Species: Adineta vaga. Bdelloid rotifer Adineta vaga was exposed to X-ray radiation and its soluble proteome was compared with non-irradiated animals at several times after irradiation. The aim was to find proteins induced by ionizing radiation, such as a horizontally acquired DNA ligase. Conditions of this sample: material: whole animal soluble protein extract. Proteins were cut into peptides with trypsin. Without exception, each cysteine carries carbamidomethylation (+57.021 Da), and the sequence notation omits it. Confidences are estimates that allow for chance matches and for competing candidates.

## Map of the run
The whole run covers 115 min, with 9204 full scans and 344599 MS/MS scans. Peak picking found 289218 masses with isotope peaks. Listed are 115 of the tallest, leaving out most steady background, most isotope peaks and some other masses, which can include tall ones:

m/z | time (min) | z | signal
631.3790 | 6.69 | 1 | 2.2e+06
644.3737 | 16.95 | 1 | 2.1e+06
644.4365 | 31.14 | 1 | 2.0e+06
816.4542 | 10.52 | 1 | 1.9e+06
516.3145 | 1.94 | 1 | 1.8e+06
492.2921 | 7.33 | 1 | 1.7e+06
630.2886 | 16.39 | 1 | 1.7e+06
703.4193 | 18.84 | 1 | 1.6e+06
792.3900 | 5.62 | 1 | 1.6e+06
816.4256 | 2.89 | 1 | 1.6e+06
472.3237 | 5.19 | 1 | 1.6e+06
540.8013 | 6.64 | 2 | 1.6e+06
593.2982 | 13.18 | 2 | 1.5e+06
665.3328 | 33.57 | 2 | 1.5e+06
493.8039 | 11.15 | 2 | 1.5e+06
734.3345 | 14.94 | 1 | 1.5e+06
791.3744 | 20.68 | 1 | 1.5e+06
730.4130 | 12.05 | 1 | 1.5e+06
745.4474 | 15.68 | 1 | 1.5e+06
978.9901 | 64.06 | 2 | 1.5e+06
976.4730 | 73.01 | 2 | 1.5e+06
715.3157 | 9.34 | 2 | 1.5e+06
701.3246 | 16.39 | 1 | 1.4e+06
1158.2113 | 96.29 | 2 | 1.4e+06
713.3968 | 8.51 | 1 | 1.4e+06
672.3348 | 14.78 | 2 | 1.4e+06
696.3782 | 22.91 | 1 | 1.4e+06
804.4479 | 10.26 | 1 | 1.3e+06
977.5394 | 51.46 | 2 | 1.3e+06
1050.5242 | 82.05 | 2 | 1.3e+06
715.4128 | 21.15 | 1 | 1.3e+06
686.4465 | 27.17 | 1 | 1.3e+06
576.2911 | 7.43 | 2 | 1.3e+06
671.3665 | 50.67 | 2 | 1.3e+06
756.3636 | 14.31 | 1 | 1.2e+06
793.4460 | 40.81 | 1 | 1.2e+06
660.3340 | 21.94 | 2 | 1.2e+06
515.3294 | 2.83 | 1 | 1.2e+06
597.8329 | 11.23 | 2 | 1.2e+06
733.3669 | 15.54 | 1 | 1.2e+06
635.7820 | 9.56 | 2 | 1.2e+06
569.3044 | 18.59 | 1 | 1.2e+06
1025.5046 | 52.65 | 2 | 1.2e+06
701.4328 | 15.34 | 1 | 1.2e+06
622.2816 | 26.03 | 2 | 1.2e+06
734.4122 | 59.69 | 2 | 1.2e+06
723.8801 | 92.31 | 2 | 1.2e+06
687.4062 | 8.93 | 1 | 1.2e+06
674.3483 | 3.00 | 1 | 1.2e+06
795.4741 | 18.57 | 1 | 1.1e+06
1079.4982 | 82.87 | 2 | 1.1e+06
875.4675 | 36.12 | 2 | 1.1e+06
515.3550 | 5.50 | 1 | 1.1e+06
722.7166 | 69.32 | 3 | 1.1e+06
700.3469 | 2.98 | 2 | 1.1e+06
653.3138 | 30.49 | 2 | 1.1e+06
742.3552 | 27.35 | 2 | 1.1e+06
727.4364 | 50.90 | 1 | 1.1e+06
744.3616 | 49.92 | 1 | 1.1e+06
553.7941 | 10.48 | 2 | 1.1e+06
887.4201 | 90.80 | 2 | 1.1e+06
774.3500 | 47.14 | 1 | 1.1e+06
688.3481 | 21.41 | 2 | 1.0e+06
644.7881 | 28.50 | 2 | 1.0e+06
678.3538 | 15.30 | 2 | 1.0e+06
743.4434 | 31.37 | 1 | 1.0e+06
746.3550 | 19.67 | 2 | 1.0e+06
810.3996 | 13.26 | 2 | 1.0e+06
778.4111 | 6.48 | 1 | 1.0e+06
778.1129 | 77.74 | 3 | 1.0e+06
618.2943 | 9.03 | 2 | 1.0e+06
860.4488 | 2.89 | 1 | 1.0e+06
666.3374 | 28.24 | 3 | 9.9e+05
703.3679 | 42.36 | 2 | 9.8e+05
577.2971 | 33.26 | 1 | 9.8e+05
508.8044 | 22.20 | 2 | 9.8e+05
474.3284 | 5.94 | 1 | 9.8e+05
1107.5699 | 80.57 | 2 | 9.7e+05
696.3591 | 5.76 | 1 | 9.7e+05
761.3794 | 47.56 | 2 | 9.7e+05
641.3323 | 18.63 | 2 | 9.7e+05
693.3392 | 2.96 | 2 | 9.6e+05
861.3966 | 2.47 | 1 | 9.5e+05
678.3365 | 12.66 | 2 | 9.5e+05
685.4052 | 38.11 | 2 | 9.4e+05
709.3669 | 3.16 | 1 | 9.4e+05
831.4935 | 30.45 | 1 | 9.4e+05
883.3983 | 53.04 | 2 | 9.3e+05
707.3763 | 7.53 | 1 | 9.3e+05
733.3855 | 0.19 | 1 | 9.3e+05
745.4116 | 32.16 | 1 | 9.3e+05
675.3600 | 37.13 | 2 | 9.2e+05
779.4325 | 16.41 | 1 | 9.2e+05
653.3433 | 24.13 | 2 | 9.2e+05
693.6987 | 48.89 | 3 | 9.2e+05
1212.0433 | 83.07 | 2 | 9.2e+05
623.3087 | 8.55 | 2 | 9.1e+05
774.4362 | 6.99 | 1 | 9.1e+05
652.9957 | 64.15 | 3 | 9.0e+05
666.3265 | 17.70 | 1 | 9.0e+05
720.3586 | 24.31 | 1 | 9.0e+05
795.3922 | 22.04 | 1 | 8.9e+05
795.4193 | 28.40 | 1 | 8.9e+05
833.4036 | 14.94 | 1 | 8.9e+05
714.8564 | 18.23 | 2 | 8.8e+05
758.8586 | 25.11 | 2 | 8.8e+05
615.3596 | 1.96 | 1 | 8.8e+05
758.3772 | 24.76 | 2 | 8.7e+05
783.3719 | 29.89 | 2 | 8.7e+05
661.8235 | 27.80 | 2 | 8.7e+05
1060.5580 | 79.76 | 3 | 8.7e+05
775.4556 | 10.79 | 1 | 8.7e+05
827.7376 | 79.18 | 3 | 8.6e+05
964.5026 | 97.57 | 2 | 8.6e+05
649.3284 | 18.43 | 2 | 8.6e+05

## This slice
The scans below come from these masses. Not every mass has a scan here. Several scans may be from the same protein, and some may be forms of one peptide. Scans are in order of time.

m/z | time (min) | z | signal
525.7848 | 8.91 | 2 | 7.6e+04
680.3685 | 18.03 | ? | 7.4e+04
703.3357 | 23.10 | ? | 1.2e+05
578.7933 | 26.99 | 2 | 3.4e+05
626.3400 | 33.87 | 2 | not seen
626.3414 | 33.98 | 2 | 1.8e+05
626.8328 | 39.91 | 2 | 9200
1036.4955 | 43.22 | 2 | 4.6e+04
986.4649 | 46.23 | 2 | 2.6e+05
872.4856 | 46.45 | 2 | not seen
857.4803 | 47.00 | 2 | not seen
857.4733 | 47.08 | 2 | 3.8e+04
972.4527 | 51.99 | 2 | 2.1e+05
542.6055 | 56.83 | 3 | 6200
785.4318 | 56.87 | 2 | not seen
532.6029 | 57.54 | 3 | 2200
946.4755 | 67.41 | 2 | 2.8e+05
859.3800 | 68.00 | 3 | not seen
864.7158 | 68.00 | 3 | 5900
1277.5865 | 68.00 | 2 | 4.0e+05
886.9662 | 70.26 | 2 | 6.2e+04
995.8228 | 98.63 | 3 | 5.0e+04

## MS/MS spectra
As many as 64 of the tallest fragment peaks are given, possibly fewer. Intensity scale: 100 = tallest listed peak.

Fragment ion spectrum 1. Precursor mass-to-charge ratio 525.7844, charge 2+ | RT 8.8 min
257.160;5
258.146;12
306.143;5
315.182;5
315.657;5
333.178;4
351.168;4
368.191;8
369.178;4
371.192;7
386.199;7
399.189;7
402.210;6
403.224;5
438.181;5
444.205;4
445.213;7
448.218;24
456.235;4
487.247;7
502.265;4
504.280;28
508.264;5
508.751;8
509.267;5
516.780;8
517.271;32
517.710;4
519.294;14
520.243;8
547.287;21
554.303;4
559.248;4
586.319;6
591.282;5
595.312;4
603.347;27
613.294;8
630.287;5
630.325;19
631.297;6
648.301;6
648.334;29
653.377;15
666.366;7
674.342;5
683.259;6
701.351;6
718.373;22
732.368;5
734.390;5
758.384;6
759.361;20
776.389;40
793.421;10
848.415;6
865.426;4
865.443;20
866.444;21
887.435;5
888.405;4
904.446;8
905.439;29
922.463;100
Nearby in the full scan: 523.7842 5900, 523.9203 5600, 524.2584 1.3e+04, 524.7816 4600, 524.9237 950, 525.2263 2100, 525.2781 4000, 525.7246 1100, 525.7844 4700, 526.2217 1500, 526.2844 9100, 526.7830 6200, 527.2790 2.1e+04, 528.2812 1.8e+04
Ranked matches:
  KGFDVTQQK (prob. 0.99)
Protein: a variant or close relative of Enolase (OKA104_LOCUS20160, A0A813ZLY1, Adineta steineri)
Interpreted peaks: 257.160 y2-H2O | 258.146 y2-NH3 | 315.182 b3-H2O | 386.199 y3-NH3 | 403.224 y3 | 444.205 internal DVTQ | 448.218 b4 | 487.247 y4-NH3 | 504.280 y4 | 516.780 parent-H2O²⁺ | 517.271 parent-NH3²⁺ | 519.294 a5 | 547.287 b5 | 586.319 y5-NH3 | 603.347 y5 | 630.325 b6-H2O | 631.297 b6-NH3 | 648.334 b6 | 701.351 y6-NH3 | 718.373 y6 | 758.384 b7-H2O | 759.361 b7-NH3 | 776.389 b7 | 848.415 y7-NH3 | 865.443 y7 | 866.444 y7+i | 887.435 b8-NH3 | 904.446 b8 | 905.439 y8-NH3 | 922.463 y8

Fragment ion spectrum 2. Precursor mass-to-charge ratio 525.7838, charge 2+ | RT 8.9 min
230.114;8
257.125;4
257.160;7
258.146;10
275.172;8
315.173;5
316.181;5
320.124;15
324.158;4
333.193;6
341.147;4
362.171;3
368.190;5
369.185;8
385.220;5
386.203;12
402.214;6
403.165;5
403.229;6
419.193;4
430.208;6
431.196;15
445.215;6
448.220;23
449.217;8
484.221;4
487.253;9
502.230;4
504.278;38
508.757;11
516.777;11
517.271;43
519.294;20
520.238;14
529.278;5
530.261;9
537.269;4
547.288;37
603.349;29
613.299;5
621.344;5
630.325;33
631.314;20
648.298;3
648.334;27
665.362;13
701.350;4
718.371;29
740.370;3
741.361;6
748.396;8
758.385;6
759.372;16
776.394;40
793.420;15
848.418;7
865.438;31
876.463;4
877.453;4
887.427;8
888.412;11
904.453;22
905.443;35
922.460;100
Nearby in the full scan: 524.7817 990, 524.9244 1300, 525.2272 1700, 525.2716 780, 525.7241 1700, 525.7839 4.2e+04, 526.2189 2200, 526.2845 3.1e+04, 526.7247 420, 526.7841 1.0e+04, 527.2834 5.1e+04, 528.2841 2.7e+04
Same precursor as scan 1 and at about the same time. The peaks in common include that scan's b7, b8, y3, y4, y5, y6, y7 and y8.
Ranked matches:
  KGFDVTQQK (prob. 0.99)
Protein: a variant or close relative of Enolase (OKA104_LOCUS20160, A0A813ZLY1, Adineta steineri)
Interpreted peaks: 230.114 internal TQ | 257.125 internal QQ | 257.160 y2-H2O | 258.146 y2-NH3 | 275.172 y2 | 320.124 internal GFD | 333.193 b3 | 362.171 internal FDV | 385.220 y3-H2O | 386.203 y3-NH3 | 403.229 y3 | 419.193 internal GFDV | 430.208 b4-H2O | 431.196 b4-NH3 | 448.220 b4 | 487.253 y4-NH3 | 504.278 y4 | 516.777 parent-H2O²⁺ | 517.271 parent-NH3²⁺ | 519.294 a5 | 529.278 b5-H2O | 530.261 b5-NH3 | 547.288 b5 | 603.349 y5 | 630.325 b6-H2O | 631.314 b6-NH3 | 648.334 b6 | 701.350 y6-NH3 | 718.371 y6 | 748.396 a7 | 758.385 b7-H2O | 759.372 b7-NH3 | 776.394 b7 | 848.418 y7-NH3 | 865.438 y7 | 876.463 a8 | 887.427 b8-NH3 | 904.453 b8 | 905.443 y8-NH3 | 922.460 y8

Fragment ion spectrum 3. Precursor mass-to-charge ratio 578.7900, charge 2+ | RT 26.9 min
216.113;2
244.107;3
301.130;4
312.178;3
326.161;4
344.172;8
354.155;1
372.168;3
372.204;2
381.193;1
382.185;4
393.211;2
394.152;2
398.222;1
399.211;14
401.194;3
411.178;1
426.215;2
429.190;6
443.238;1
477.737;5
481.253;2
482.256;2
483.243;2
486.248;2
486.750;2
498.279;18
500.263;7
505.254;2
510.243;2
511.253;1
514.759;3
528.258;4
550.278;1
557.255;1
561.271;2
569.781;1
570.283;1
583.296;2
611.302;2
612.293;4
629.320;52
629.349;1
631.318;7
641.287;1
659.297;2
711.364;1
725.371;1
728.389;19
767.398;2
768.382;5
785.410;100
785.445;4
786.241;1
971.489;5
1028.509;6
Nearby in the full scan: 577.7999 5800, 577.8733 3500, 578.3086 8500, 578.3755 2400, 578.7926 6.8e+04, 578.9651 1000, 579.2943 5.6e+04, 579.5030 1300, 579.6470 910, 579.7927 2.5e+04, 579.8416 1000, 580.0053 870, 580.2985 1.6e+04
Ranked matches:
  GAGWGVMVSHR (prob. 0.99)
Protein: a variant or close relative of Enolase (OKA104_LOCUS20160, A0A813ZLY1, Adineta steineri)
Interpreted peaks: 216.113 internal GW-CO | 244.107 internal GW | 301.130 internal GWG | 312.178 y2 | 344.172 a4 | 354.155 b4-H2O | 372.168 b4 | 382.185 y3-NH3 | 393.211 y7²⁺ | 399.211 y3 | 401.194 a5 | 411.178 b5-H2O | 429.190 b5 | 477.737 y8-NH3²⁺ | 481.253 y4-NH3 | 486.248 y8²⁺ | 486.750 y8²⁺+i | 498.279 y4 | 500.263 a6 | 510.243 b6-H2O | 514.759 y9²⁺ | 528.258 b6 | 550.278 y10²⁺ | 569.781 parent-H2O²⁺ | 570.283 parent-H2O²⁺+i | 612.293 y5-NH3 | 629.320 y5 | 641.287 b7-H2O | 659.297 b7 | 711.364 y6-NH3 | 728.389 y6 | 767.398 y7-H2O | 768.382 y7-NH3 | 785.410 y7 | 971.489 y8 | 1028.509 y9

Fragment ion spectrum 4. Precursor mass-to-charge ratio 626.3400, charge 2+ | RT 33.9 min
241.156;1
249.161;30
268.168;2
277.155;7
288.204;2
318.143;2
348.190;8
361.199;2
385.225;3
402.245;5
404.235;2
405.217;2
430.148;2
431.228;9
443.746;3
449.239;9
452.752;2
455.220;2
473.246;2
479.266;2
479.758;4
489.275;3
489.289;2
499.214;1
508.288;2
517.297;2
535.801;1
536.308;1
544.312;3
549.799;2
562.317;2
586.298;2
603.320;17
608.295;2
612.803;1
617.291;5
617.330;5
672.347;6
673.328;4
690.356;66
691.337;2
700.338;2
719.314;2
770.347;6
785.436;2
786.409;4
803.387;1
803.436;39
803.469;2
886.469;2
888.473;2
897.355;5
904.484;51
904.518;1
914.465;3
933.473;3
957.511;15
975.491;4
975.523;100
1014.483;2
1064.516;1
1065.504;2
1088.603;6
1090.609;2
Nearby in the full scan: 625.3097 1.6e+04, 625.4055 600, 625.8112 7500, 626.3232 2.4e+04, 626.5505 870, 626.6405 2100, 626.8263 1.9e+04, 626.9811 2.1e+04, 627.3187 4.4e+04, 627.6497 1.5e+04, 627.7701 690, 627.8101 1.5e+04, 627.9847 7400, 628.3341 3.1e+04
Ranked matches:
  YIATLSNSNIR (prob. 0.99)
Protein: a variant or close relative of Enolase (OKA104_LOCUS20160, A0A813ZLY1, Adineta steineri)
Interpreted peaks: 249.161 a2 | 277.155 b2 | 288.204 y2 | 348.190 b3 | 385.225 y3-NH3 | 402.245 y3 | 431.228 b4-H2O | 443.746 y8-H2O²⁺ | 449.239 b4 | 452.752 y8²⁺ | 479.266 y9-H2O²⁺ | 479.758 y9-NH3²⁺ | 489.275 y4 | 535.801 y10-H2O²⁺ | 544.312 b5-H2O | 562.317 b5 | 586.298 y5-NH3 | 603.320 y5 | 617.330 parent-H2O²⁺ | 672.347 y6-H2O | 673.328 y6-NH3 | 690.356 y6 | 785.436 y7-H2O | 786.409 y7-NH3 | 803.436 y7 | 886.469 y8-H2O | 904.484 y8 | 957.511 y9-H2O | 975.523 y9 | 1088.603 y10

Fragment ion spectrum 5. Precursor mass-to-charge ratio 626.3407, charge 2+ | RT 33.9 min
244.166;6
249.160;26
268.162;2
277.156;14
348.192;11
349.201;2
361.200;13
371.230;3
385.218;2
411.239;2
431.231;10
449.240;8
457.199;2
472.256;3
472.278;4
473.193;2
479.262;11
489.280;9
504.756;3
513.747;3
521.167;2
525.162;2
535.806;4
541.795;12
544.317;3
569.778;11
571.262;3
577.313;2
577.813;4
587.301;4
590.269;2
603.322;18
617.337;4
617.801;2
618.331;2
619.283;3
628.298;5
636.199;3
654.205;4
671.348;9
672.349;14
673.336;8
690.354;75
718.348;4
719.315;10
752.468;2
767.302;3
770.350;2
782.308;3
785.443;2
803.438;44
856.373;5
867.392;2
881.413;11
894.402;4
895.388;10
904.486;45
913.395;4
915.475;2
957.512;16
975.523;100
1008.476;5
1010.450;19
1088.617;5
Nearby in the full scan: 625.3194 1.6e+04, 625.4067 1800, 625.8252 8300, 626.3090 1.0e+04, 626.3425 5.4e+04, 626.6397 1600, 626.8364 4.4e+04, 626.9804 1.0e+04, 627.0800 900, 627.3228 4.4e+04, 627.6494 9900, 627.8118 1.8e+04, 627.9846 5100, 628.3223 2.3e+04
Same precursor as scan 4 and at about the same time. The peaks in common include scan 4's b4, y4, y5, y6, y7, y8, y9 and y10.
Ranked matches:
  YIATLSNSNIR (prob. 0.99)
Protein: a variant or close relative of Enolase (OKA104_LOCUS20160, A0A813ZLY1, Adineta steineri)
Interpreted peaks: 249.160 a2 | 277.156 b2 | 348.192 b3 | 385.218 y3-NH3 | 431.231 b4-H2O | 449.240 b4 | 472.256 y4-NH3 | 479.262 y9-H2O²⁺ | 489.280 y4 | 535.806 y10-H2O²⁺ | 544.317 b5-H2O | 603.322 y5 | 617.337 parent-H2O²⁺ | 672.349 y6-H2O | 690.354 y6 | 803.438 y7 | 904.486 y8 | 957.512 y9-H2O | 975.523 y9 | 1088.617 y10

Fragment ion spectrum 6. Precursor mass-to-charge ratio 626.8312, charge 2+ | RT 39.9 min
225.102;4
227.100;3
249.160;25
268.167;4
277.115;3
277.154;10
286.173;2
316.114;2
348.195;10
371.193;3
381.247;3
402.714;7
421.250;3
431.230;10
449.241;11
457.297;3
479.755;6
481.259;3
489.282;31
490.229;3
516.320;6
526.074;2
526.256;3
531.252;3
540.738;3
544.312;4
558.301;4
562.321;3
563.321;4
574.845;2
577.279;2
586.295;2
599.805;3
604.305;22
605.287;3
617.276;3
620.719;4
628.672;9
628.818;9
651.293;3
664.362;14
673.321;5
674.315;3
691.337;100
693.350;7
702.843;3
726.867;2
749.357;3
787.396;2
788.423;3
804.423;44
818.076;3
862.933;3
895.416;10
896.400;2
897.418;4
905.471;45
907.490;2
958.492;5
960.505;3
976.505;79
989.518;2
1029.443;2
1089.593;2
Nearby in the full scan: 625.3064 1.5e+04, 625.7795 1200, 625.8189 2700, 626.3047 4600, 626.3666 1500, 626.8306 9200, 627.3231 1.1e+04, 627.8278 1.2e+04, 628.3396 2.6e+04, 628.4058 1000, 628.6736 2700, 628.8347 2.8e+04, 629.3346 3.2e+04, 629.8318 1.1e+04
Compared with scan 5, this peptide measures about 0.98 Da heavier. Shared peaks include scan 5's b2, b3, b4 and y4. Shifted by that mass: scan 5's y5 to 604.305, y6 to 691.337, y7 to 804.423, y8 to 905.471, y9 to 976.505.
Ranked matches:
  YIATLSN[Deamidated]SNIR (prob. 0.98)
Protein: a variant or close relative of Enolase (OKA104_LOCUS20160, A0A813ZLY1, Adineta steineri)
Interpreted peaks: 249.160 a2 | 277.154 b2 | 348.195 b3 | 402.714 y7²⁺ | 431.230 b4-H2O | 449.241 b4 | 479.755 y9-H2O²⁺ | 489.282 y4 | 544.312 b5-H2O | 562.321 b5 | 586.295 y5-H2O | 604.305 y5 | 673.321 y6-H2O | 674.315 y6-NH3 | 691.337 y6 | 787.396 y7-NH3 | 804.423 y7 | 905.471 y8 | 958.492 y9-H2O | 976.505 y9 | 1089.593 y10

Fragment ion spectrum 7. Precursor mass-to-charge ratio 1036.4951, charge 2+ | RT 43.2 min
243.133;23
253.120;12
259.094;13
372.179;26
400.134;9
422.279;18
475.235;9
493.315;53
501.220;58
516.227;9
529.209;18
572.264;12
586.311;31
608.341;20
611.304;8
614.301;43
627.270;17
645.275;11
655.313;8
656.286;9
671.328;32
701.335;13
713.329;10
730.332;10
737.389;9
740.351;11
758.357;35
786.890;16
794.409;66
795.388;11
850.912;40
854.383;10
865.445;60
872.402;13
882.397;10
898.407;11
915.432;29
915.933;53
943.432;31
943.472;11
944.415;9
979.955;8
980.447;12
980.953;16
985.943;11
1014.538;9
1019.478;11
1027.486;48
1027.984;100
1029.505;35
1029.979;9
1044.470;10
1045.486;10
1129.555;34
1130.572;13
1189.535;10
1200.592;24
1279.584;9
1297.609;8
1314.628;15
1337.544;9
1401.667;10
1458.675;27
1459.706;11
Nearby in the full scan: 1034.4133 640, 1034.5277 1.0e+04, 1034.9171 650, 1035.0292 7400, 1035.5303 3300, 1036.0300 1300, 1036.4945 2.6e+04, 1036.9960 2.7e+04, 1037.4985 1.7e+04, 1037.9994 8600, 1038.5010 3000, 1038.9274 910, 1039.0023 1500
Ranked matches:
  IEEELGSNATYAGEDAFKK (prob. 0.99)
Protein: a variant or close relative of Enolase (OKA104_LOCUS20160, A0A813ZLY1, Adineta steineri)
Interpreted peaks: 243.133 b2 | 259.094 internal EE | 372.179 b3 | 422.279 y3 | 493.315 y4 | 501.220 b4 | 586.311 a5 | 608.341 y5 | 614.301 b5 | 671.328 b6 | 701.335 y13²⁺ | 737.389 y6 | 740.351 b7-H2O | 758.357 b7 | 794.409 y7 | 850.912 y16²⁺ | 854.383 b8-H2O | 865.445 y8 | 872.402 b8 | 915.432 y17²⁺ | 915.933 y17²⁺+i | 943.432 b9 | 979.955 y18²⁺ | 1027.486 parent-H2O²⁺ | 1027.984 parent-NH3²⁺ | 1044.470 b10 | 1129.555 y10 | 1189.535 b11-H2O | 1200.592 y11 | 1297.609 y12-NH3 | 1314.628 y12 | 1401.667 y13 | 1458.675 y14

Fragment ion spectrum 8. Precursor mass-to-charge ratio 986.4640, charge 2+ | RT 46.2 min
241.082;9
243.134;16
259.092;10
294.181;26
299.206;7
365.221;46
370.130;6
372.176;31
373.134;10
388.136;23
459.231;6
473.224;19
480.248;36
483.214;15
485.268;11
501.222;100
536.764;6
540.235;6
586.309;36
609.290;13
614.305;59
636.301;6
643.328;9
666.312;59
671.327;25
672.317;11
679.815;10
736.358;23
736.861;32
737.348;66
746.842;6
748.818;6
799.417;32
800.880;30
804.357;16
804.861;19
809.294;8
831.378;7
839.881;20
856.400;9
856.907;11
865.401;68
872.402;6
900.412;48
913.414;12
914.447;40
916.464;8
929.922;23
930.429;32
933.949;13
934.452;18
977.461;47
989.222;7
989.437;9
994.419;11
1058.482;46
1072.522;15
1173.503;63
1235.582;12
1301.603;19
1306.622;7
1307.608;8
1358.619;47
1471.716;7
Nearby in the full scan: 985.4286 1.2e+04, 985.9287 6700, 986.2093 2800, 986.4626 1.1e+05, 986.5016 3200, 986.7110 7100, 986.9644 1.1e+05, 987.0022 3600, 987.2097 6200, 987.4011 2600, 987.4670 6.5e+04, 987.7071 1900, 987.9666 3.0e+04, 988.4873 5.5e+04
Ranked matches:
  IEEELGNNATYAGEDAFK selected as M+1 (prob. 0.50)
  IEEELGSNATYAGE[Methyl]D[Methyl]AFK (prob. 0.35)
  something else (prob. 0.15)
Protein: Enolase (OKA104_LOCUS20160, A0A813ZLY1, Adineta steineri), if the peptide is right
Interpreted peaks under the best match: 243.134 b2 | 294.181 y2 | 365.221 y3 | 372.176 b3 | 373.134 internal AGED | 388.136 internal EEE | 473.224 a4 | 480.248 y4 | 483.214 b4-H2O | 501.222 b4 | 586.309 a5 | 609.290 y5 | 614.305 b5 | 643.328 a6 | 666.312 y6 | 671.327 b6 | 737.348 y7 | 900.412 y8

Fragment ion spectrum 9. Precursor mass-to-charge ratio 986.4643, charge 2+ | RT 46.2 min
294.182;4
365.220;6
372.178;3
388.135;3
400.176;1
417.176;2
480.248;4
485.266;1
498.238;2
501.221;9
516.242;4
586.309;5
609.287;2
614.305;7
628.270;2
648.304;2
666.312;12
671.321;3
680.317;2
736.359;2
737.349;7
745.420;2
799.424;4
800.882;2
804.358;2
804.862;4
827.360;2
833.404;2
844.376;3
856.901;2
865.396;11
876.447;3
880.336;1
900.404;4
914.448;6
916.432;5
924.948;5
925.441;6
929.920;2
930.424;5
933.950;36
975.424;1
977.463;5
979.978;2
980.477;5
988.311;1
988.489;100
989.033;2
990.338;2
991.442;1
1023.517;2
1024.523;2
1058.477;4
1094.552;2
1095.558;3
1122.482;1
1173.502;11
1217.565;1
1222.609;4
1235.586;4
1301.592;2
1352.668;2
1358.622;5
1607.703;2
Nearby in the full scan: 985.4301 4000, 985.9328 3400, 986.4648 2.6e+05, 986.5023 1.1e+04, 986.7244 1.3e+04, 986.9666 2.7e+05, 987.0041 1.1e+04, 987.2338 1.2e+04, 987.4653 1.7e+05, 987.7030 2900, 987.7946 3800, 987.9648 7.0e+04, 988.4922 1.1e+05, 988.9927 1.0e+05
Ranked matches:
  IEEELGNNATYAGEDAFK selected as M+1 (prob. 0.25)
  IEEELGSNATYAGE[Methyl]D[Methyl]AFK (prob. 0.25)
  IEE[Methyl]E[Methyl]LGSNATYAGEDAFK (prob. 0.05)
  something else (prob. 0.45)
Protein: Enolase (OKA104_LOCUS20160, A0A813ZLY1, Adineta steineri), if the peptide is right
Interpreted peaks under the best match: 294.182 y2 | 365.220 y3 | 372.178 b3 | 480.248 y4 | 501.221 b4 | 586.309 a5 | 609.287 y5 | 614.305 b5 | 648.304 y6-H2O | 666.312 y6 | 671.321 b6 | 737.349 y7 | 900.404 y8

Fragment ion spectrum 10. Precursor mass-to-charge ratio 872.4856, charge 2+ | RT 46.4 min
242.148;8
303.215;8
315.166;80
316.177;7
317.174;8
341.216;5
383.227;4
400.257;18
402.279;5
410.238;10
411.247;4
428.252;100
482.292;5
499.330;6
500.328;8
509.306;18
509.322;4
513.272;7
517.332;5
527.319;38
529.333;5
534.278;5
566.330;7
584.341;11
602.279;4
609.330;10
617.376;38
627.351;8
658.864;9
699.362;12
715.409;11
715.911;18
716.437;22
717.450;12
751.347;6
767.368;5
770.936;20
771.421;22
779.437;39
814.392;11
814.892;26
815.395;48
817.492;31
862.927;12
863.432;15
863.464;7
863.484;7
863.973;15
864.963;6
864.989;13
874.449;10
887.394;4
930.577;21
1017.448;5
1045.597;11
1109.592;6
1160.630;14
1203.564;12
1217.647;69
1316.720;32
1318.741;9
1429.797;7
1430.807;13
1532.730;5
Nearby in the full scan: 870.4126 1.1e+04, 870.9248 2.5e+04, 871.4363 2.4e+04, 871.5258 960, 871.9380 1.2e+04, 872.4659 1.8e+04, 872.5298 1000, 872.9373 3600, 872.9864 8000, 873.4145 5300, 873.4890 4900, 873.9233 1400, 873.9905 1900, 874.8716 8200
Ranked matches:
  SVQLVGDDLTVTNVKR (prob. 0.99)
Protein: a variant or close relative of Enolase (OKA104_LOCUS20160, A0A813ZLY1, Adineta steineri)
Interpreted peaks: 303.215 y2 | 315.166 b3 | 341.216 internal VQL | 400.257 a4 | 402.279 y3 | 410.238 b4-H2O | 428.252 b4 | 509.306 b5-H2O | 527.319 b5 | 566.330 b6-H2O | 584.341 b6 | 609.330 y11²⁺ | 617.376 y5 | 658.864 y12²⁺ | 699.362 b7 | 715.409 y13²⁺ | 715.911 y13²⁺+i | 716.437 y6 | 779.437 y14²⁺ | 814.392 b8 | 817.492 y7 | 863.484 parent-H2O²⁺ | 863.973 parent-NH3²⁺ | 930.577 y8 | 1045.597 y9 | 1109.592 b11-H2O | 1160.630 y10 | 1217.647 y11 | 1316.720 y12 | 1429.797 y13

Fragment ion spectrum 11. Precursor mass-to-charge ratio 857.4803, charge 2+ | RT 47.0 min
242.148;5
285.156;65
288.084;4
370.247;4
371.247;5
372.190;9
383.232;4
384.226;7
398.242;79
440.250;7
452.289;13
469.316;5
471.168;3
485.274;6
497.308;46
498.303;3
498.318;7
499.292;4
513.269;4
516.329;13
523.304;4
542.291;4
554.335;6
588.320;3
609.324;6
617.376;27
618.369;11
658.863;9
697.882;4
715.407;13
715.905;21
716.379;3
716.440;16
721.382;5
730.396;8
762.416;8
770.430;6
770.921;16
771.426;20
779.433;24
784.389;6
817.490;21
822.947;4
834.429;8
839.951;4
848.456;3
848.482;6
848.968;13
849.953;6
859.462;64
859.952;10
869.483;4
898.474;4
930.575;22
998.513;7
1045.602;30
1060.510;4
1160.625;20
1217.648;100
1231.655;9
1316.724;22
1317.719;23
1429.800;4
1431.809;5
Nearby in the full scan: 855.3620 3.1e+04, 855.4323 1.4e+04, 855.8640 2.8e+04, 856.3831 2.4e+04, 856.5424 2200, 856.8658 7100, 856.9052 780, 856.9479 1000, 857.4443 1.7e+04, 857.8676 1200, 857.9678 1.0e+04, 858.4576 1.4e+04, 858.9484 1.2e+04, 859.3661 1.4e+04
Ranked matches:
  GVQLVGDDLTVTNVKR (prob. 0.99)
Protein: a variant or close relative of Enolase (OKA104_LOCUS20160, A0A813ZLY1, Adineta steineri)
Interpreted peaks: 285.156 b3 | 288.084 internal GDD | 370.247 a4 | 398.242 b4 | 469.316 a5 | 497.308 b5 | 498.318 y4-H2O | 499.292 y4-NH3 | 516.329 y4 | 523.304 y9²⁺ | 554.335 b6 | 609.324 y11²⁺ | 617.376 y5 | 658.863 y12²⁺ | 715.407 y13²⁺ | 715.905 y13²⁺+i | 716.440 y6 | 770.430 b15²⁺ | 770.921 y14-NH3²⁺ | 771.426 y14-NH3²⁺+i | 779.433 y14²⁺ | 784.389 b8 | 817.490 y7 | 848.482 parent-H2O²⁺ | 848.968 parent-NH3²⁺ | 930.575 y8 | 998.513 b10 | 1045.602 y9 | 1160.625 y10 | 1217.648 y11 | 1316.724 y12 | 1317.719 y12+i | 1429.800 y13

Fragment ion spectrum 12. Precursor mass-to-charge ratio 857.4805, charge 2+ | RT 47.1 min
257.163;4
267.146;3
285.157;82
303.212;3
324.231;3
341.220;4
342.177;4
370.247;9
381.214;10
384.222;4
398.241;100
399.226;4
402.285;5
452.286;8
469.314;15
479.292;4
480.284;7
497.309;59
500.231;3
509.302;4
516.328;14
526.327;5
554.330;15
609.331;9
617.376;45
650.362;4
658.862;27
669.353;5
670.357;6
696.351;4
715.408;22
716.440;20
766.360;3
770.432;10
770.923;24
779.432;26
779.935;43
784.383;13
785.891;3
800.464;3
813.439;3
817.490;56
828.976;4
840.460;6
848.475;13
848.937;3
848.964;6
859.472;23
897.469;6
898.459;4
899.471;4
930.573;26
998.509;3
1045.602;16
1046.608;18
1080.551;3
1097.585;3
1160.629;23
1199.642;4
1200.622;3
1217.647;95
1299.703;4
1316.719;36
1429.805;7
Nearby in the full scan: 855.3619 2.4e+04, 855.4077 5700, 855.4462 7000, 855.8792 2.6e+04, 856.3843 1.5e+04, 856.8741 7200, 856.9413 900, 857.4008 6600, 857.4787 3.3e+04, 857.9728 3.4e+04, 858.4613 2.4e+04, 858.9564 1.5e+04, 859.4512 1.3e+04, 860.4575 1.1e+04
The same precursor as scan 11 and at about the same time. The peaks in common include scan 11's y10, y11, y11²⁺, y12, y12²⁺, y13, y13²⁺ and y14²⁺.
Ranked matches:
  GVQLVGDDLTVTNVKR (prob. 0.99)
Protein: a variant or close relative of Enolase (OKA104_LOCUS20160, A0A813ZLY1, Adineta steineri)
Interpreted peaks: 257.163 a3 | 267.146 b3-H2O | 285.157 b3 | 303.212 y2 | 341.220 internal VQL | 370.247 a4 | 381.214 b4-NH3 | 398.241 b4 | 402.285 y3 | 469.314 a5 | 479.292 b5-H2O | 480.284 b5-NH3 | 497.309 b5 | 516.328 y4 | 554.330 b6 | 609.331 y11²⁺ | 617.376 y5 | 658.862 y12²⁺ | 669.353 b7 | 715.408 y13²⁺ | 716.440 y6 | 770.432 b15²⁺ | 770.923 y14-NH3²⁺ | 779.432 y14²⁺ | 779.935 y14²⁺+i | 784.383 b8 | 800.464 y7-NH3 | 817.490 y7 | 828.976 y15²⁺ | 848.475 parent-H2O²⁺ | 848.964 parent-NH3²⁺ | 897.469 b9 | 930.573 y8 | 998.509 b10 | 1045.602 y9 | 1046.608 y9+i | 1080.551 b11-NH3 | 1097.585 b11 | 1160.629 y10 | 1199.642 y11-H2O | 1200.622 y11-NH3 | 1217.647 y11 | 1299.703 y12-NH3 | 1316.719 y12 | 1429.805 y13

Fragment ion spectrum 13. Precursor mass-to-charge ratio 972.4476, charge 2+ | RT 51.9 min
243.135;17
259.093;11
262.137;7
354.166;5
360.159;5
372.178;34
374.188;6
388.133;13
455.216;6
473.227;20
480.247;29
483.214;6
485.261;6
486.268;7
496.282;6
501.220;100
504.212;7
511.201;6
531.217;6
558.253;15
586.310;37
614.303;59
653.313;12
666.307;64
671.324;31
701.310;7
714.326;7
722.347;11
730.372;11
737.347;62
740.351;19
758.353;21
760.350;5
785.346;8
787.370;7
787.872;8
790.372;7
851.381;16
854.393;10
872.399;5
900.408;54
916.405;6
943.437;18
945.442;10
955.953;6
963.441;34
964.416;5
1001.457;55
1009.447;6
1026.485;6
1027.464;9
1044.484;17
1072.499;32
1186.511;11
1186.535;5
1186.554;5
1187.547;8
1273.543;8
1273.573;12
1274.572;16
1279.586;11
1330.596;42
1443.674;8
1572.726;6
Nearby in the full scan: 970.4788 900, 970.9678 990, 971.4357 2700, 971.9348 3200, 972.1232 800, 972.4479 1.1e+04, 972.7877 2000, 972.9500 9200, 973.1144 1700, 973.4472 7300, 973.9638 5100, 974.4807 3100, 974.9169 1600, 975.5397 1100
Relative to scan 7, this peptide measures about 128.10 Da lighter. Shared peaks include that scan's b3, b4, b5, b6, b7, b8, b9 and b10. Shifted by that mass: that scan's y5 to 480.247 (y4 here), y7 to 666.307 (y6 here), y8 to 737.347 (y7 here), y10 to 1001.457 (y9 here), y11 to 1072.499 (y10 here).
Ranked matches:
  IEEELGSNATYAGEDAFK (prob. 0.99)
Protein: a variant or close relative of Enolase (OKA104_LOCUS20160, A0A813ZLY1, Adineta steineri)
Interpreted peaks: 243.135 b2 | 259.093 internal EE | 354.166 b3-H2O | 372.178 b3 | 388.133 internal EEE | 473.227 a4 | 480.247 y4 | 483.214 b4-H2O | 501.220 b4 | 586.310 a5 | 614.303 b5 | 653.313 b6-H2O | 666.307 y6 | 671.324 b6 | 722.347 y14²⁺ | 737.347 y7 | 740.351 b7-H2O | 758.353 b7 | 851.381 y16²⁺ | 854.393 b8-H2O | 872.399 b8 | 900.408 y8 | 943.437 b9 | 963.441 parent-H2O²⁺ | 1001.457 y9 | 1026.485 b10-H2O | 1027.464 b10-NH3 | 1044.484 b10 | 1072.499 y10 | 1186.535 y11 | 1187.547 y11+i | 1273.573 y12 | 1274.572 y12+i | 1330.596 y13 | 1443.674 y14 | 1572.726 y15

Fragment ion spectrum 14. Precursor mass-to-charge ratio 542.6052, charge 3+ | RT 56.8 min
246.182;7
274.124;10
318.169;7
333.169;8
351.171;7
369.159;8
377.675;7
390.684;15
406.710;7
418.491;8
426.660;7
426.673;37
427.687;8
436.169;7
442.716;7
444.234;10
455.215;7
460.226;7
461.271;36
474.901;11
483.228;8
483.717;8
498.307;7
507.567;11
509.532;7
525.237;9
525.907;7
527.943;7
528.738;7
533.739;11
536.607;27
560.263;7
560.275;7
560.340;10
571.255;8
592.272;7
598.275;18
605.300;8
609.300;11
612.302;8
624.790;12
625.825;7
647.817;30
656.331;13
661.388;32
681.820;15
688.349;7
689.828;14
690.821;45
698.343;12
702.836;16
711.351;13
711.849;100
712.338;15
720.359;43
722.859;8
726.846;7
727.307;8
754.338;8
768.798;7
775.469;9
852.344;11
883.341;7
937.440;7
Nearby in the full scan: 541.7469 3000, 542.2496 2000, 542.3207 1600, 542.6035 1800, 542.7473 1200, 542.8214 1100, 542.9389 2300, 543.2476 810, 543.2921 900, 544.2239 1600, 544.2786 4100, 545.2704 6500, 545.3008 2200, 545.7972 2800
Ranked matches:
  SVQLVGDDLTVTNVK with a calcium ion in place of two protons (+37.947 Da) (unlocalised) (prob. 0.90)
Protein: a variant or close relative of Enolase (OKA104_LOCUS20160, A0A813ZLY1, Adineta steineri)
Interpreted peaks: 246.182 y2 | 461.271 y4 | 536.607 parent-H2O³⁺ | 560.340 y5 | 647.817 y12-NH3²⁺ | 656.331 y12²⁺ | 661.388 y6 | 711.351 y13-H2O²⁺ | 711.849 y13-NH3²⁺ | 720.359 y13²⁺ | 852.344 b8

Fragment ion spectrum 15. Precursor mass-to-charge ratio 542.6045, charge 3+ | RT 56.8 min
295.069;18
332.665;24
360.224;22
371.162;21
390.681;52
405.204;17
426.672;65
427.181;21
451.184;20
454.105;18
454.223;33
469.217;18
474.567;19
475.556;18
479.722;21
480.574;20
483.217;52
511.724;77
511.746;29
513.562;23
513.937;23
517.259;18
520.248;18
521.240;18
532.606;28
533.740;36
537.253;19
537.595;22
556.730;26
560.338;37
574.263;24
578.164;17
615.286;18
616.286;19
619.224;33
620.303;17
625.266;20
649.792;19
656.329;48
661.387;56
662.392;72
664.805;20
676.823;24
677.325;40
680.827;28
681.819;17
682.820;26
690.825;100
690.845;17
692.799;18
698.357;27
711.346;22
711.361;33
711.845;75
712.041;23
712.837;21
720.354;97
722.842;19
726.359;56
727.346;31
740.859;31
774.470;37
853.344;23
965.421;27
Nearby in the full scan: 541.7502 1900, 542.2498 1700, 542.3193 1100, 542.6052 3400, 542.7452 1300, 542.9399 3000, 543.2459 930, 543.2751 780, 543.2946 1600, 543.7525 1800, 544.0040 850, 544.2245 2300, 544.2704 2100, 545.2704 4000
Ranked matches:
  SVQLVGDDLTVTNVK + a calcium ion in place of two protons (+37.947 Da) (site open) (prob. 0.40)
  something else (prob. 0.60)
Protein: a variant or close relative of Enolase (OKA104_LOCUS20160, A0A813ZLY1, Adineta steineri), if the peptide is right
Interpreted peaks: 360.224 y3 | 480.574 y13³⁺ | 560.338 y5 | 656.329 y12²⁺ | 661.387 y6 | 711.346 y13-H2O²⁺ | 711.845 y13-NH3²⁺ | 720.354 y13²⁺ | 774.470 y7 | 965.421 b9

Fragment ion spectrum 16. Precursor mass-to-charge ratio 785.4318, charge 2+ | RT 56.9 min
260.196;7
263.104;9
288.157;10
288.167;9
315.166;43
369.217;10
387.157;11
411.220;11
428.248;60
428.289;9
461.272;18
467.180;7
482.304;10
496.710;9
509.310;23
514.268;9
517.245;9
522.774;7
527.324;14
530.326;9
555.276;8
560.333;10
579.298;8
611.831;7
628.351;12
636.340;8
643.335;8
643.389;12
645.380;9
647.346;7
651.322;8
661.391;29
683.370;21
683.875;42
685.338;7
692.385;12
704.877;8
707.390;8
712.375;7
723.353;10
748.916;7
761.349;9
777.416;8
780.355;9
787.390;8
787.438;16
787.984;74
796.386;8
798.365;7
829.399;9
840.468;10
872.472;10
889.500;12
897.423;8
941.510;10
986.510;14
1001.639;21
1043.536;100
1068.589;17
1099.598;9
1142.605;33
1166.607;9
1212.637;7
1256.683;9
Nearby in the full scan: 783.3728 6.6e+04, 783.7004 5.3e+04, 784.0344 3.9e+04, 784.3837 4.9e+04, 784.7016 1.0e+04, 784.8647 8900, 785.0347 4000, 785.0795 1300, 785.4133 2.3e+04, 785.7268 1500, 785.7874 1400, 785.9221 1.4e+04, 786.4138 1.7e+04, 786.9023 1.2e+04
Against scan 14, the neutral mass is about 55.94 Da lighter. Shared peaks include scan 14's y4, y5 and y6. Moved by the same mass, divided by the ion's charge: scan 14's b8 to 796.386, y12²⁺ to 628.351, y13²⁺ to 692.385.
Ranked matches:
  SVQLVGD[Dehydrated]DLTVTNVK (prob. 0.85)
  something else (prob. 0.15)
Protein: a variant or close relative of Enolase (OKA104_LOCUS20160, A0A813ZLY1, Adineta steineri)
Interpreted peaks: 315.166 b3 | 411.220 b4-NH3 | 428.248 b4 | 461.272 y4 | 509.310 b5-H2O | 527.324 b5 | 560.333 y5 | 628.351 y12²⁺ | 643.389 y6-H2O | 661.391 y6 | 683.370 y13-H2O²⁺ | 683.875 y13-NH3²⁺ | 692.385 y13²⁺ | 796.386 b8 | 872.472 y8-NH3 | 889.500 y8 | 986.510 y9 | 1043.536 y10 | 1142.605 y11

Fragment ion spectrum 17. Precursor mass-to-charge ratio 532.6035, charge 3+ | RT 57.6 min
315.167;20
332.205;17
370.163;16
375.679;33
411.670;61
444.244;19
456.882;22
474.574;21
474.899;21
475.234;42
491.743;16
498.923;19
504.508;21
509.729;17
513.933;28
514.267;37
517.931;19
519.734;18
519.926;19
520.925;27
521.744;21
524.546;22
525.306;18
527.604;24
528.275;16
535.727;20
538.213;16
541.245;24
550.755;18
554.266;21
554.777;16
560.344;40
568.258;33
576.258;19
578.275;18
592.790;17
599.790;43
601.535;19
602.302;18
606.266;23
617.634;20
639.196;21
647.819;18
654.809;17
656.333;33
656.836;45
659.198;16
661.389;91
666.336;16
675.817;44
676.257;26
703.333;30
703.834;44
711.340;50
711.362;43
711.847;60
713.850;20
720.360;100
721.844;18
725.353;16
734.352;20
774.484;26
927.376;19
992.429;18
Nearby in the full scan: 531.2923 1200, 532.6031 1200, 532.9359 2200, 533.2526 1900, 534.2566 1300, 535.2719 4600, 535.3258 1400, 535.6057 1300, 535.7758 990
Relative to scan 11, the neutral mass is about 118.16 Da lighter. Moved by the same mass, divided by the ion's charge: scan 11's y12²⁺ to 599.790 (y11²⁺ here), y13²⁺ to 656.333 (y12²⁺ here), y14²⁺ to 720.360 (y13²⁺ here).
Ranked matches:
  GVQLVGDDLTVTNVK with a calcium ion in place of two protons (+37.947 Da) (unlocalised) (prob. 0.90)
Protein: a variant or close relative of Enolase (OKA104_LOCUS20160, A0A813ZLY1, Adineta steineri)
Interpreted peaks: 315.167 internal VTN | 521.744 y9²⁺ | 541.245 y10-H2O²⁺ | 560.344 y5 | 599.790 y11²⁺ | 647.819 y12-NH3²⁺ | 656.333 y12²⁺ | 656.836 y12²⁺+i | 661.389 y6 | 711.362 y13-H2O²⁺ | 711.847 y13-NH3²⁺ | 720.360 y13²⁺ | 774.484 y7

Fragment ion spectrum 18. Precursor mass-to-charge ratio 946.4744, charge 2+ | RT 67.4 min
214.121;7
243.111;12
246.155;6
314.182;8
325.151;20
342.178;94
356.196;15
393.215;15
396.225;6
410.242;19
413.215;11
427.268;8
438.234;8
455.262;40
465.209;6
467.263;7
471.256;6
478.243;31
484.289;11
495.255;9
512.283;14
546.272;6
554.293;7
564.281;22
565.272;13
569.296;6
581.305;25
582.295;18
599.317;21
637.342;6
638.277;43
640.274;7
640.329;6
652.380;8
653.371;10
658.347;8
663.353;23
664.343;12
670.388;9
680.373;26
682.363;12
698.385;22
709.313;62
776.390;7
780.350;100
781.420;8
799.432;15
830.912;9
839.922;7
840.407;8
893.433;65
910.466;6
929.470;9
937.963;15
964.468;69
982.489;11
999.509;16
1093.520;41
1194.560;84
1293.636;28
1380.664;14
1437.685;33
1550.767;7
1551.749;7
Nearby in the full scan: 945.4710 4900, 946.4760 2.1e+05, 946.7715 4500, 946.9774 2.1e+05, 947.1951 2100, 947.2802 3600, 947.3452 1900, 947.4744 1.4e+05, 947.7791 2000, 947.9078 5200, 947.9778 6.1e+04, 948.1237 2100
Ranked matches:
  VNQIGSVTEAIAACTMAR (prob. 0.99)
Protein: a variant or close relative of Enolase (OKA104_LOCUS20160, A0A813ZLY1, Adineta steineri)
Interpreted peaks: 214.121 b2 | 243.111 internal NQ | 246.155 y2 | 314.182 a3 | 325.151 b3-NH3 | 342.178 b3 | 356.196 internal NQI | 413.215 internal NQIG | 427.268 a4 | 438.234 b4-NH3 | 455.262 b4 | 478.243 y4 | 484.289 a5 | 495.255 b5-NH3 | 512.283 b5 | 581.305 b6-H2O | 582.295 b6-NH3 | 599.317 b6 | 638.277 y5 | 670.388 a7 | 680.373 b7-H2O | 698.385 b7 | 709.313 y6 | 780.350 y7 | 781.420 b8-H2O | 799.432 b8 | 830.912 y16-H2O²⁺ | 839.922 y16²⁺ | 893.433 y8 | 910.466 b9-H2O | 937.963 parent-NH3²⁺ | 964.468 y9 | 982.489 b10-NH3 | 999.509 b10 | 1093.520 y10 | 1194.560 y11 | 1293.636 y12 | 1380.664 y13 | 1437.685 y14 | 1550.767 y15

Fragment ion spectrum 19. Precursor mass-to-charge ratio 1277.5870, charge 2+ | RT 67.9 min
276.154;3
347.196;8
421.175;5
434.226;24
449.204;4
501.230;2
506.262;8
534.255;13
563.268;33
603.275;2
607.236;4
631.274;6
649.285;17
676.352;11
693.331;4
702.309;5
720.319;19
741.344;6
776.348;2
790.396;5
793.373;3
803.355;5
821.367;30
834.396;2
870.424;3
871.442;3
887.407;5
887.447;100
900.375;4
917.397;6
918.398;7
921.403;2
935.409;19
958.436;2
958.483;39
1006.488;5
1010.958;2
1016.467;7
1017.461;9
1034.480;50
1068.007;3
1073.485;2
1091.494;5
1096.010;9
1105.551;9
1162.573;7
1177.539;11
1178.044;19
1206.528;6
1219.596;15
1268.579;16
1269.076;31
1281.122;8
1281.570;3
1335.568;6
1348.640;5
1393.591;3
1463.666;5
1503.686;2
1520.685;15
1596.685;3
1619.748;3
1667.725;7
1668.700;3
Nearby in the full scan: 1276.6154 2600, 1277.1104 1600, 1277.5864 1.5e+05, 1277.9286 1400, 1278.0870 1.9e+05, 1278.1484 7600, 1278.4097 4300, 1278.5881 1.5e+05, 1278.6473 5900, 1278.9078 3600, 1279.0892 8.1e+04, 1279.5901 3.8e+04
Ranked matches:
  AEYGLDATNVGDEGGFAPNIESAEK (prob. 0.99)
Protein: a variant or close relative of Enolase (OKA104_LOCUS20160, A0A813ZLY1, Adineta steineri)
Interpreted peaks: 276.154 y2 | 347.196 y3 | 421.175 b4 | 434.226 y4 | 449.204 internal YGLD | 506.262 a5 | 534.255 b5 | 563.268 y5 | 631.274 b6-H2O | 649.285 b6 | 676.352 y6 | 702.309 b7-H2O | 720.319 b7 | 790.396 y7 | 793.373 a8 | 803.355 b8-H2O | 821.367 b8 | 870.424 y8-NH3 | 887.447 y8 | 917.397 b9-H2O | 918.398 b9-H2O+i | 935.409 b9 | 958.483 y9 | 1006.488 a10 | 1010.958 y20²⁺ | 1016.467 b10-H2O | 1017.461 b10-NH3 | 1034.480 b10 | 1073.485 b11-H2O | 1091.494 b11 | 1096.010 y22²⁺ | 1105.551 y10 | 1162.573 y11 | 1177.539 y23²⁺ | 1178.044 y23²⁺+i | 1206.528 b12 | 1219.596 y12 | 1268.579 parent-H2O²⁺ | 1269.076 parent-NH3²⁺ | 1335.568 b13 | 1348.640 y13 | 1463.666 y14 | 1520.685 y15 | 1596.685 b16 | 1619.748 y16 | 1667.725 b17

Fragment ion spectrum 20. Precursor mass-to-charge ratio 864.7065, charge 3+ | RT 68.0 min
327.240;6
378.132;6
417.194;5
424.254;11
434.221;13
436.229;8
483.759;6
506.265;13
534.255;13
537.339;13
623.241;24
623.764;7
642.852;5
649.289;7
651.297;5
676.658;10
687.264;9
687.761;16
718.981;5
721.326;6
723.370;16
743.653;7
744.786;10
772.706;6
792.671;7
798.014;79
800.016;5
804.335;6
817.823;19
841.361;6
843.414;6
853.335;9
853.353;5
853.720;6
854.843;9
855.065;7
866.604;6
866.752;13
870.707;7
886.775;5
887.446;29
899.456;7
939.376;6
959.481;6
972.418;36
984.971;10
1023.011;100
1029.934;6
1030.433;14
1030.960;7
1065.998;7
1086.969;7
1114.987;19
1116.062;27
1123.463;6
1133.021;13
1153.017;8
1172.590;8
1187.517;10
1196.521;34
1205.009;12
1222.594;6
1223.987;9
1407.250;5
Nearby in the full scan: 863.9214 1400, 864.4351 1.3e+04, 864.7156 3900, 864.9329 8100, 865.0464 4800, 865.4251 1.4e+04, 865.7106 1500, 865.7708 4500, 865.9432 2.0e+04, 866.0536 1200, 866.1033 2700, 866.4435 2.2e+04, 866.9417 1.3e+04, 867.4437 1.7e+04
Ranked matches:
  AEYGLDATNVGDEGGFAPNIESAEK, carrying a calcium ion in place of two protons (+37.947 Da) at an undetermined site (prob. 0.40)
  something else (prob. 0.60)
Protein: a variant or close relative of Enolase (OKA104_LOCUS20160, A0A813ZLY1, Adineta steineri), if the peptide is right
Interpreted peaks: 417.194 y4-NH3 | 434.221 y4 | 506.265 a5 | 534.255 b5 | 649.289 b6 | 798.014 y23³⁺ | 887.446 y8 | 972.418 y19²⁺ | 1029.934 y20²⁺ | 1030.433 y20²⁺+i | 1114.987 y22²⁺ | 1187.517 y23-H2O²⁺ | 1196.521 y23²⁺

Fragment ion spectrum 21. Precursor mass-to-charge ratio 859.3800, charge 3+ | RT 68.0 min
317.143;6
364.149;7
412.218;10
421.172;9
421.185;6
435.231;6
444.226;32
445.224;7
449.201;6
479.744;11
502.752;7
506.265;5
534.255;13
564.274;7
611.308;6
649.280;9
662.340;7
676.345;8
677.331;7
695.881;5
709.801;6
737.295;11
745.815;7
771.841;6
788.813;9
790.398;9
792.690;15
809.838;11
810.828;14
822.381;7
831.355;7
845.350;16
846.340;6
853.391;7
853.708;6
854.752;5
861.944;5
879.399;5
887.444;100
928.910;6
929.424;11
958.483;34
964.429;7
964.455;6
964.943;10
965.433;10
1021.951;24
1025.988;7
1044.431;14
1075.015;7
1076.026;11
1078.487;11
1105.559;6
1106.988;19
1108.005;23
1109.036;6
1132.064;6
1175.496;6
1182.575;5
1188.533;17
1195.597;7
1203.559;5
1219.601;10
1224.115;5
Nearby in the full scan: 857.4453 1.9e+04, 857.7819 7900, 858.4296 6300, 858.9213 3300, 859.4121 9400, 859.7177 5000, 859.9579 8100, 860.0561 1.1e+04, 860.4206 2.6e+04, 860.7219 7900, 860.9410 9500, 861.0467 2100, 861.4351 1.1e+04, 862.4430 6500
Against scan 19, this peptide measures about 21.96 Da heavier. The peaks in common include scan 19's b5, b6, y6, y7, y8, y9, y10 and y12. Moved by the same mass, divided by the ion's charge: that scan's y20²⁺ to 1021.951, y22²⁺ to 1106.988, y23²⁺ to 1188.533.
Ranked matches:
  AEYGLDATNVGDEGGFAPNIESAEK with a sodium ion in place of a proton (+21.982 Da); the site is not settled (prob. 0.90)
Protein: a variant or close relative of Enolase (OKA104_LOCUS20160, A0A813ZLY1, Adineta steineri)
Interpreted peaks: 364.149 b3 | 421.172 b4 | 444.226 y8²⁺ | 449.201 internal YGLD | 479.744 y9²⁺ | 534.255 b5 | 649.280 b6 | 676.345 y6 | 771.841 y15²⁺ | 790.398 y7 | 792.690 y23³⁺ | 853.391 parent-H2O³⁺ | 853.708 parent-NH3³⁺ | 887.444 y8 | 928.910 y18²⁺ | 958.483 y9 | 964.429 y19²⁺ | 1021.951 y20²⁺ | 1078.487 y21²⁺ | 1105.559 y10 | 1106.988 y22²⁺ | 1188.533 y23²⁺ | 1219.601 y12

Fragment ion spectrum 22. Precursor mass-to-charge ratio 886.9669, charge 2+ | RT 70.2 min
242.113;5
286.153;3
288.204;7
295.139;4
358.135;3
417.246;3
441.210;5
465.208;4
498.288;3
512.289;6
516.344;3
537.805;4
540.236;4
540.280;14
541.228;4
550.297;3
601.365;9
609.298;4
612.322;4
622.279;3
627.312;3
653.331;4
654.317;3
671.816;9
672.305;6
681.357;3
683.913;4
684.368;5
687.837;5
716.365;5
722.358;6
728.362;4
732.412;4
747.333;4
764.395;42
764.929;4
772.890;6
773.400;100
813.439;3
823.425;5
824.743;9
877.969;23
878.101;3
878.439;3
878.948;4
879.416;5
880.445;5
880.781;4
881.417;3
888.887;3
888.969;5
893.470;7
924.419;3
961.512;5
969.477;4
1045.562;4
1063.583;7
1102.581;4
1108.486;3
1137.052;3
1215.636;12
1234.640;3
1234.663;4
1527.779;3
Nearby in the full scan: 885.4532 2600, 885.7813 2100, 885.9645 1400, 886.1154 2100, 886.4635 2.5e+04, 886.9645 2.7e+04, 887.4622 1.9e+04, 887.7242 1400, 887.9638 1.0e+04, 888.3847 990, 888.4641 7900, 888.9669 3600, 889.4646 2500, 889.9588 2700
Ranked matches:
  AGVPSGAST[Dehydrated]GIYEALELR (prob. 0.75)
  AGVPSGAS[Dehydrated]TGIYEALELR (prob. 0.05)
  something else (prob. 0.20)
Protein: a variant or close relative of Enolase (OKA104_LOCUS20160, A0A813ZLY1, Adineta steineri), if the peptide is right
Interpreted peaks under the best match: 242.113 internal PSG | 288.204 y2 | 417.246 y3 | 540.280 b7 | 601.365 y5 | 609.298 b8-H2O | 627.312 b8 | 681.357 y13²⁺ | 716.365 y14-NH3²⁺ | 764.395 y15-H2O²⁺ | 773.400 y15²⁺ | 877.969 parent-H2O²⁺ | 878.439 parent-NH3²⁺ | 878.948 parent-NH3²⁺+i | 880.445 b11 | 893.470 y7 | 1045.562 y9-H2O | 1063.583 y9 | 1215.636 y11-H2O | 1527.779 y15-H2O

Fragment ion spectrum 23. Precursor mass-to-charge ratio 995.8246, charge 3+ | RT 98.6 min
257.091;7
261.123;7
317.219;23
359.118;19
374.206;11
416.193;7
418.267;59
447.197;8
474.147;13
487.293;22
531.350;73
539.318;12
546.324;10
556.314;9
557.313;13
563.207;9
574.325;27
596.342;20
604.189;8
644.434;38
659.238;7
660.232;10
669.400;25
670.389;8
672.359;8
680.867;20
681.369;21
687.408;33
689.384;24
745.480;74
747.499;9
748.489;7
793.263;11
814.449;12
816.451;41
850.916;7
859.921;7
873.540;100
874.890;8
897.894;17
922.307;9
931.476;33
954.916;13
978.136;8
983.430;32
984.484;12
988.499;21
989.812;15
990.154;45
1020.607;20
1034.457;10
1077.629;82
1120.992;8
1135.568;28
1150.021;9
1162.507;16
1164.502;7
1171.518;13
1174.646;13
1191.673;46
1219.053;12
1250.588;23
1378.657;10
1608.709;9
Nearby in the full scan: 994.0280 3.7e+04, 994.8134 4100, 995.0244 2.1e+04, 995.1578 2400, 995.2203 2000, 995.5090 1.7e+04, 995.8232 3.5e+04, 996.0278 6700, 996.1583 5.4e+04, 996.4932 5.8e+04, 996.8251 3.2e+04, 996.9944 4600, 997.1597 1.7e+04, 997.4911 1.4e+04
Ranked matches: no peptide assigned

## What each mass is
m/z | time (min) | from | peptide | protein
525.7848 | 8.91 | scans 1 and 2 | KGFDVTQQK | a variant or close relative of Enolase (A0A813ZLY1)
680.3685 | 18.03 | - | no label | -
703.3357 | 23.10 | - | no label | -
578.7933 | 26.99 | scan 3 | GAGWGVMVSHR | a variant or close relative of Enolase (A0A813ZLY1)
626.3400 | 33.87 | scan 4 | YIATLSNSNIR | a variant or close relative of Enolase (A0A813ZLY1)
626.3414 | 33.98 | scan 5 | YIATLSNSNIR | a variant or close relative of Enolase (A0A813ZLY1)
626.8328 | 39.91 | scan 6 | YIATLSN[Deamidated]SNIR | a variant or close relative of Enolase (A0A813ZLY1)
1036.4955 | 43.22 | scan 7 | IEEELGSNATYAGEDAFKK | a variant or close relative of Enolase (A0A813ZLY1)
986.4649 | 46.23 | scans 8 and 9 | IEEELGNNATYAGEDAFK selected as M+1 (uncertain) | Enolase (A0A813ZLY1), if the peptide is right
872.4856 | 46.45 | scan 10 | SVQLVGDDLTVTNVKR | a variant or close relative of Enolase (A0A813ZLY1)
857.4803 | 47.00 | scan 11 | GVQLVGDDLTVTNVKR | a variant or close relative of Enolase (A0A813ZLY1)
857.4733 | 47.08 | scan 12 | GVQLVGDDLTVTNVKR | a variant or close relative of Enolase (A0A813ZLY1)
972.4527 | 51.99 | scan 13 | IEEELGSNATYAGEDAFK | a variant or close relative of Enolase (A0A813ZLY1)
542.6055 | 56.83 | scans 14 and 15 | SVQLVGDDLTVTNVK with a calcium ion in place of two protons (+37.947 Da); the site is not settled | a variant or close relative of Enolase (A0A813ZLY1)
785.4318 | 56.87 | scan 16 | SVQLVGD[Dehydrated]DLTVTNVK | a variant or close relative of Enolase (A0A813ZLY1)
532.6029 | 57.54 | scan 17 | GVQLVGDDLTVTNVK plus a calcium ion in place of two protons (+37.947 Da), site not determined | a variant or close relative of Enolase (A0A813ZLY1)
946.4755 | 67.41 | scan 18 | VNQIGSVTEAIAACTMAR | a variant or close relative of Enolase (A0A813ZLY1)
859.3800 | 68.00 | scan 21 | AEYGLDATNVGDEGGFAPNIESAEK with a sodium ion in place of a proton (+21.982 Da) (unlocalised) | a variant or close relative of Enolase (A0A813ZLY1)
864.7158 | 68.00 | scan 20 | AEYGLDATNVGDEGGFAPNIESAEK and a calcium ion in place of two protons (+37.947 Da), position not fixed by the fragments (only a guess) | a variant or close relative of Enolase (A0A813ZLY1), if the peptide is right
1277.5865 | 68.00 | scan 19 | AEYGLDATNVGDEGGFAPNIESAEK | a variant or close relative of Enolase (A0A813ZLY1)
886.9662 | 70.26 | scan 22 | AGVPSGAST[Dehydrated]GIYEALELR (uncertain) | a variant or close relative of Enolase (A0A813ZLY1), if the peptide is right
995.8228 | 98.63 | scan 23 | no label | -

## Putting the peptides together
- Scans 1, 2, 3, 4, 5, 6, 7, 10, 11, 12, 13, 14, 16, 17, 18, 19 and 21: 11 peptides of Enolase (OKA104_LOCUS20160, A0A813ZLY1, Adineta steineri) or of its close relatives. Scans 8, 9, 15, 20 and 22 may belong here too.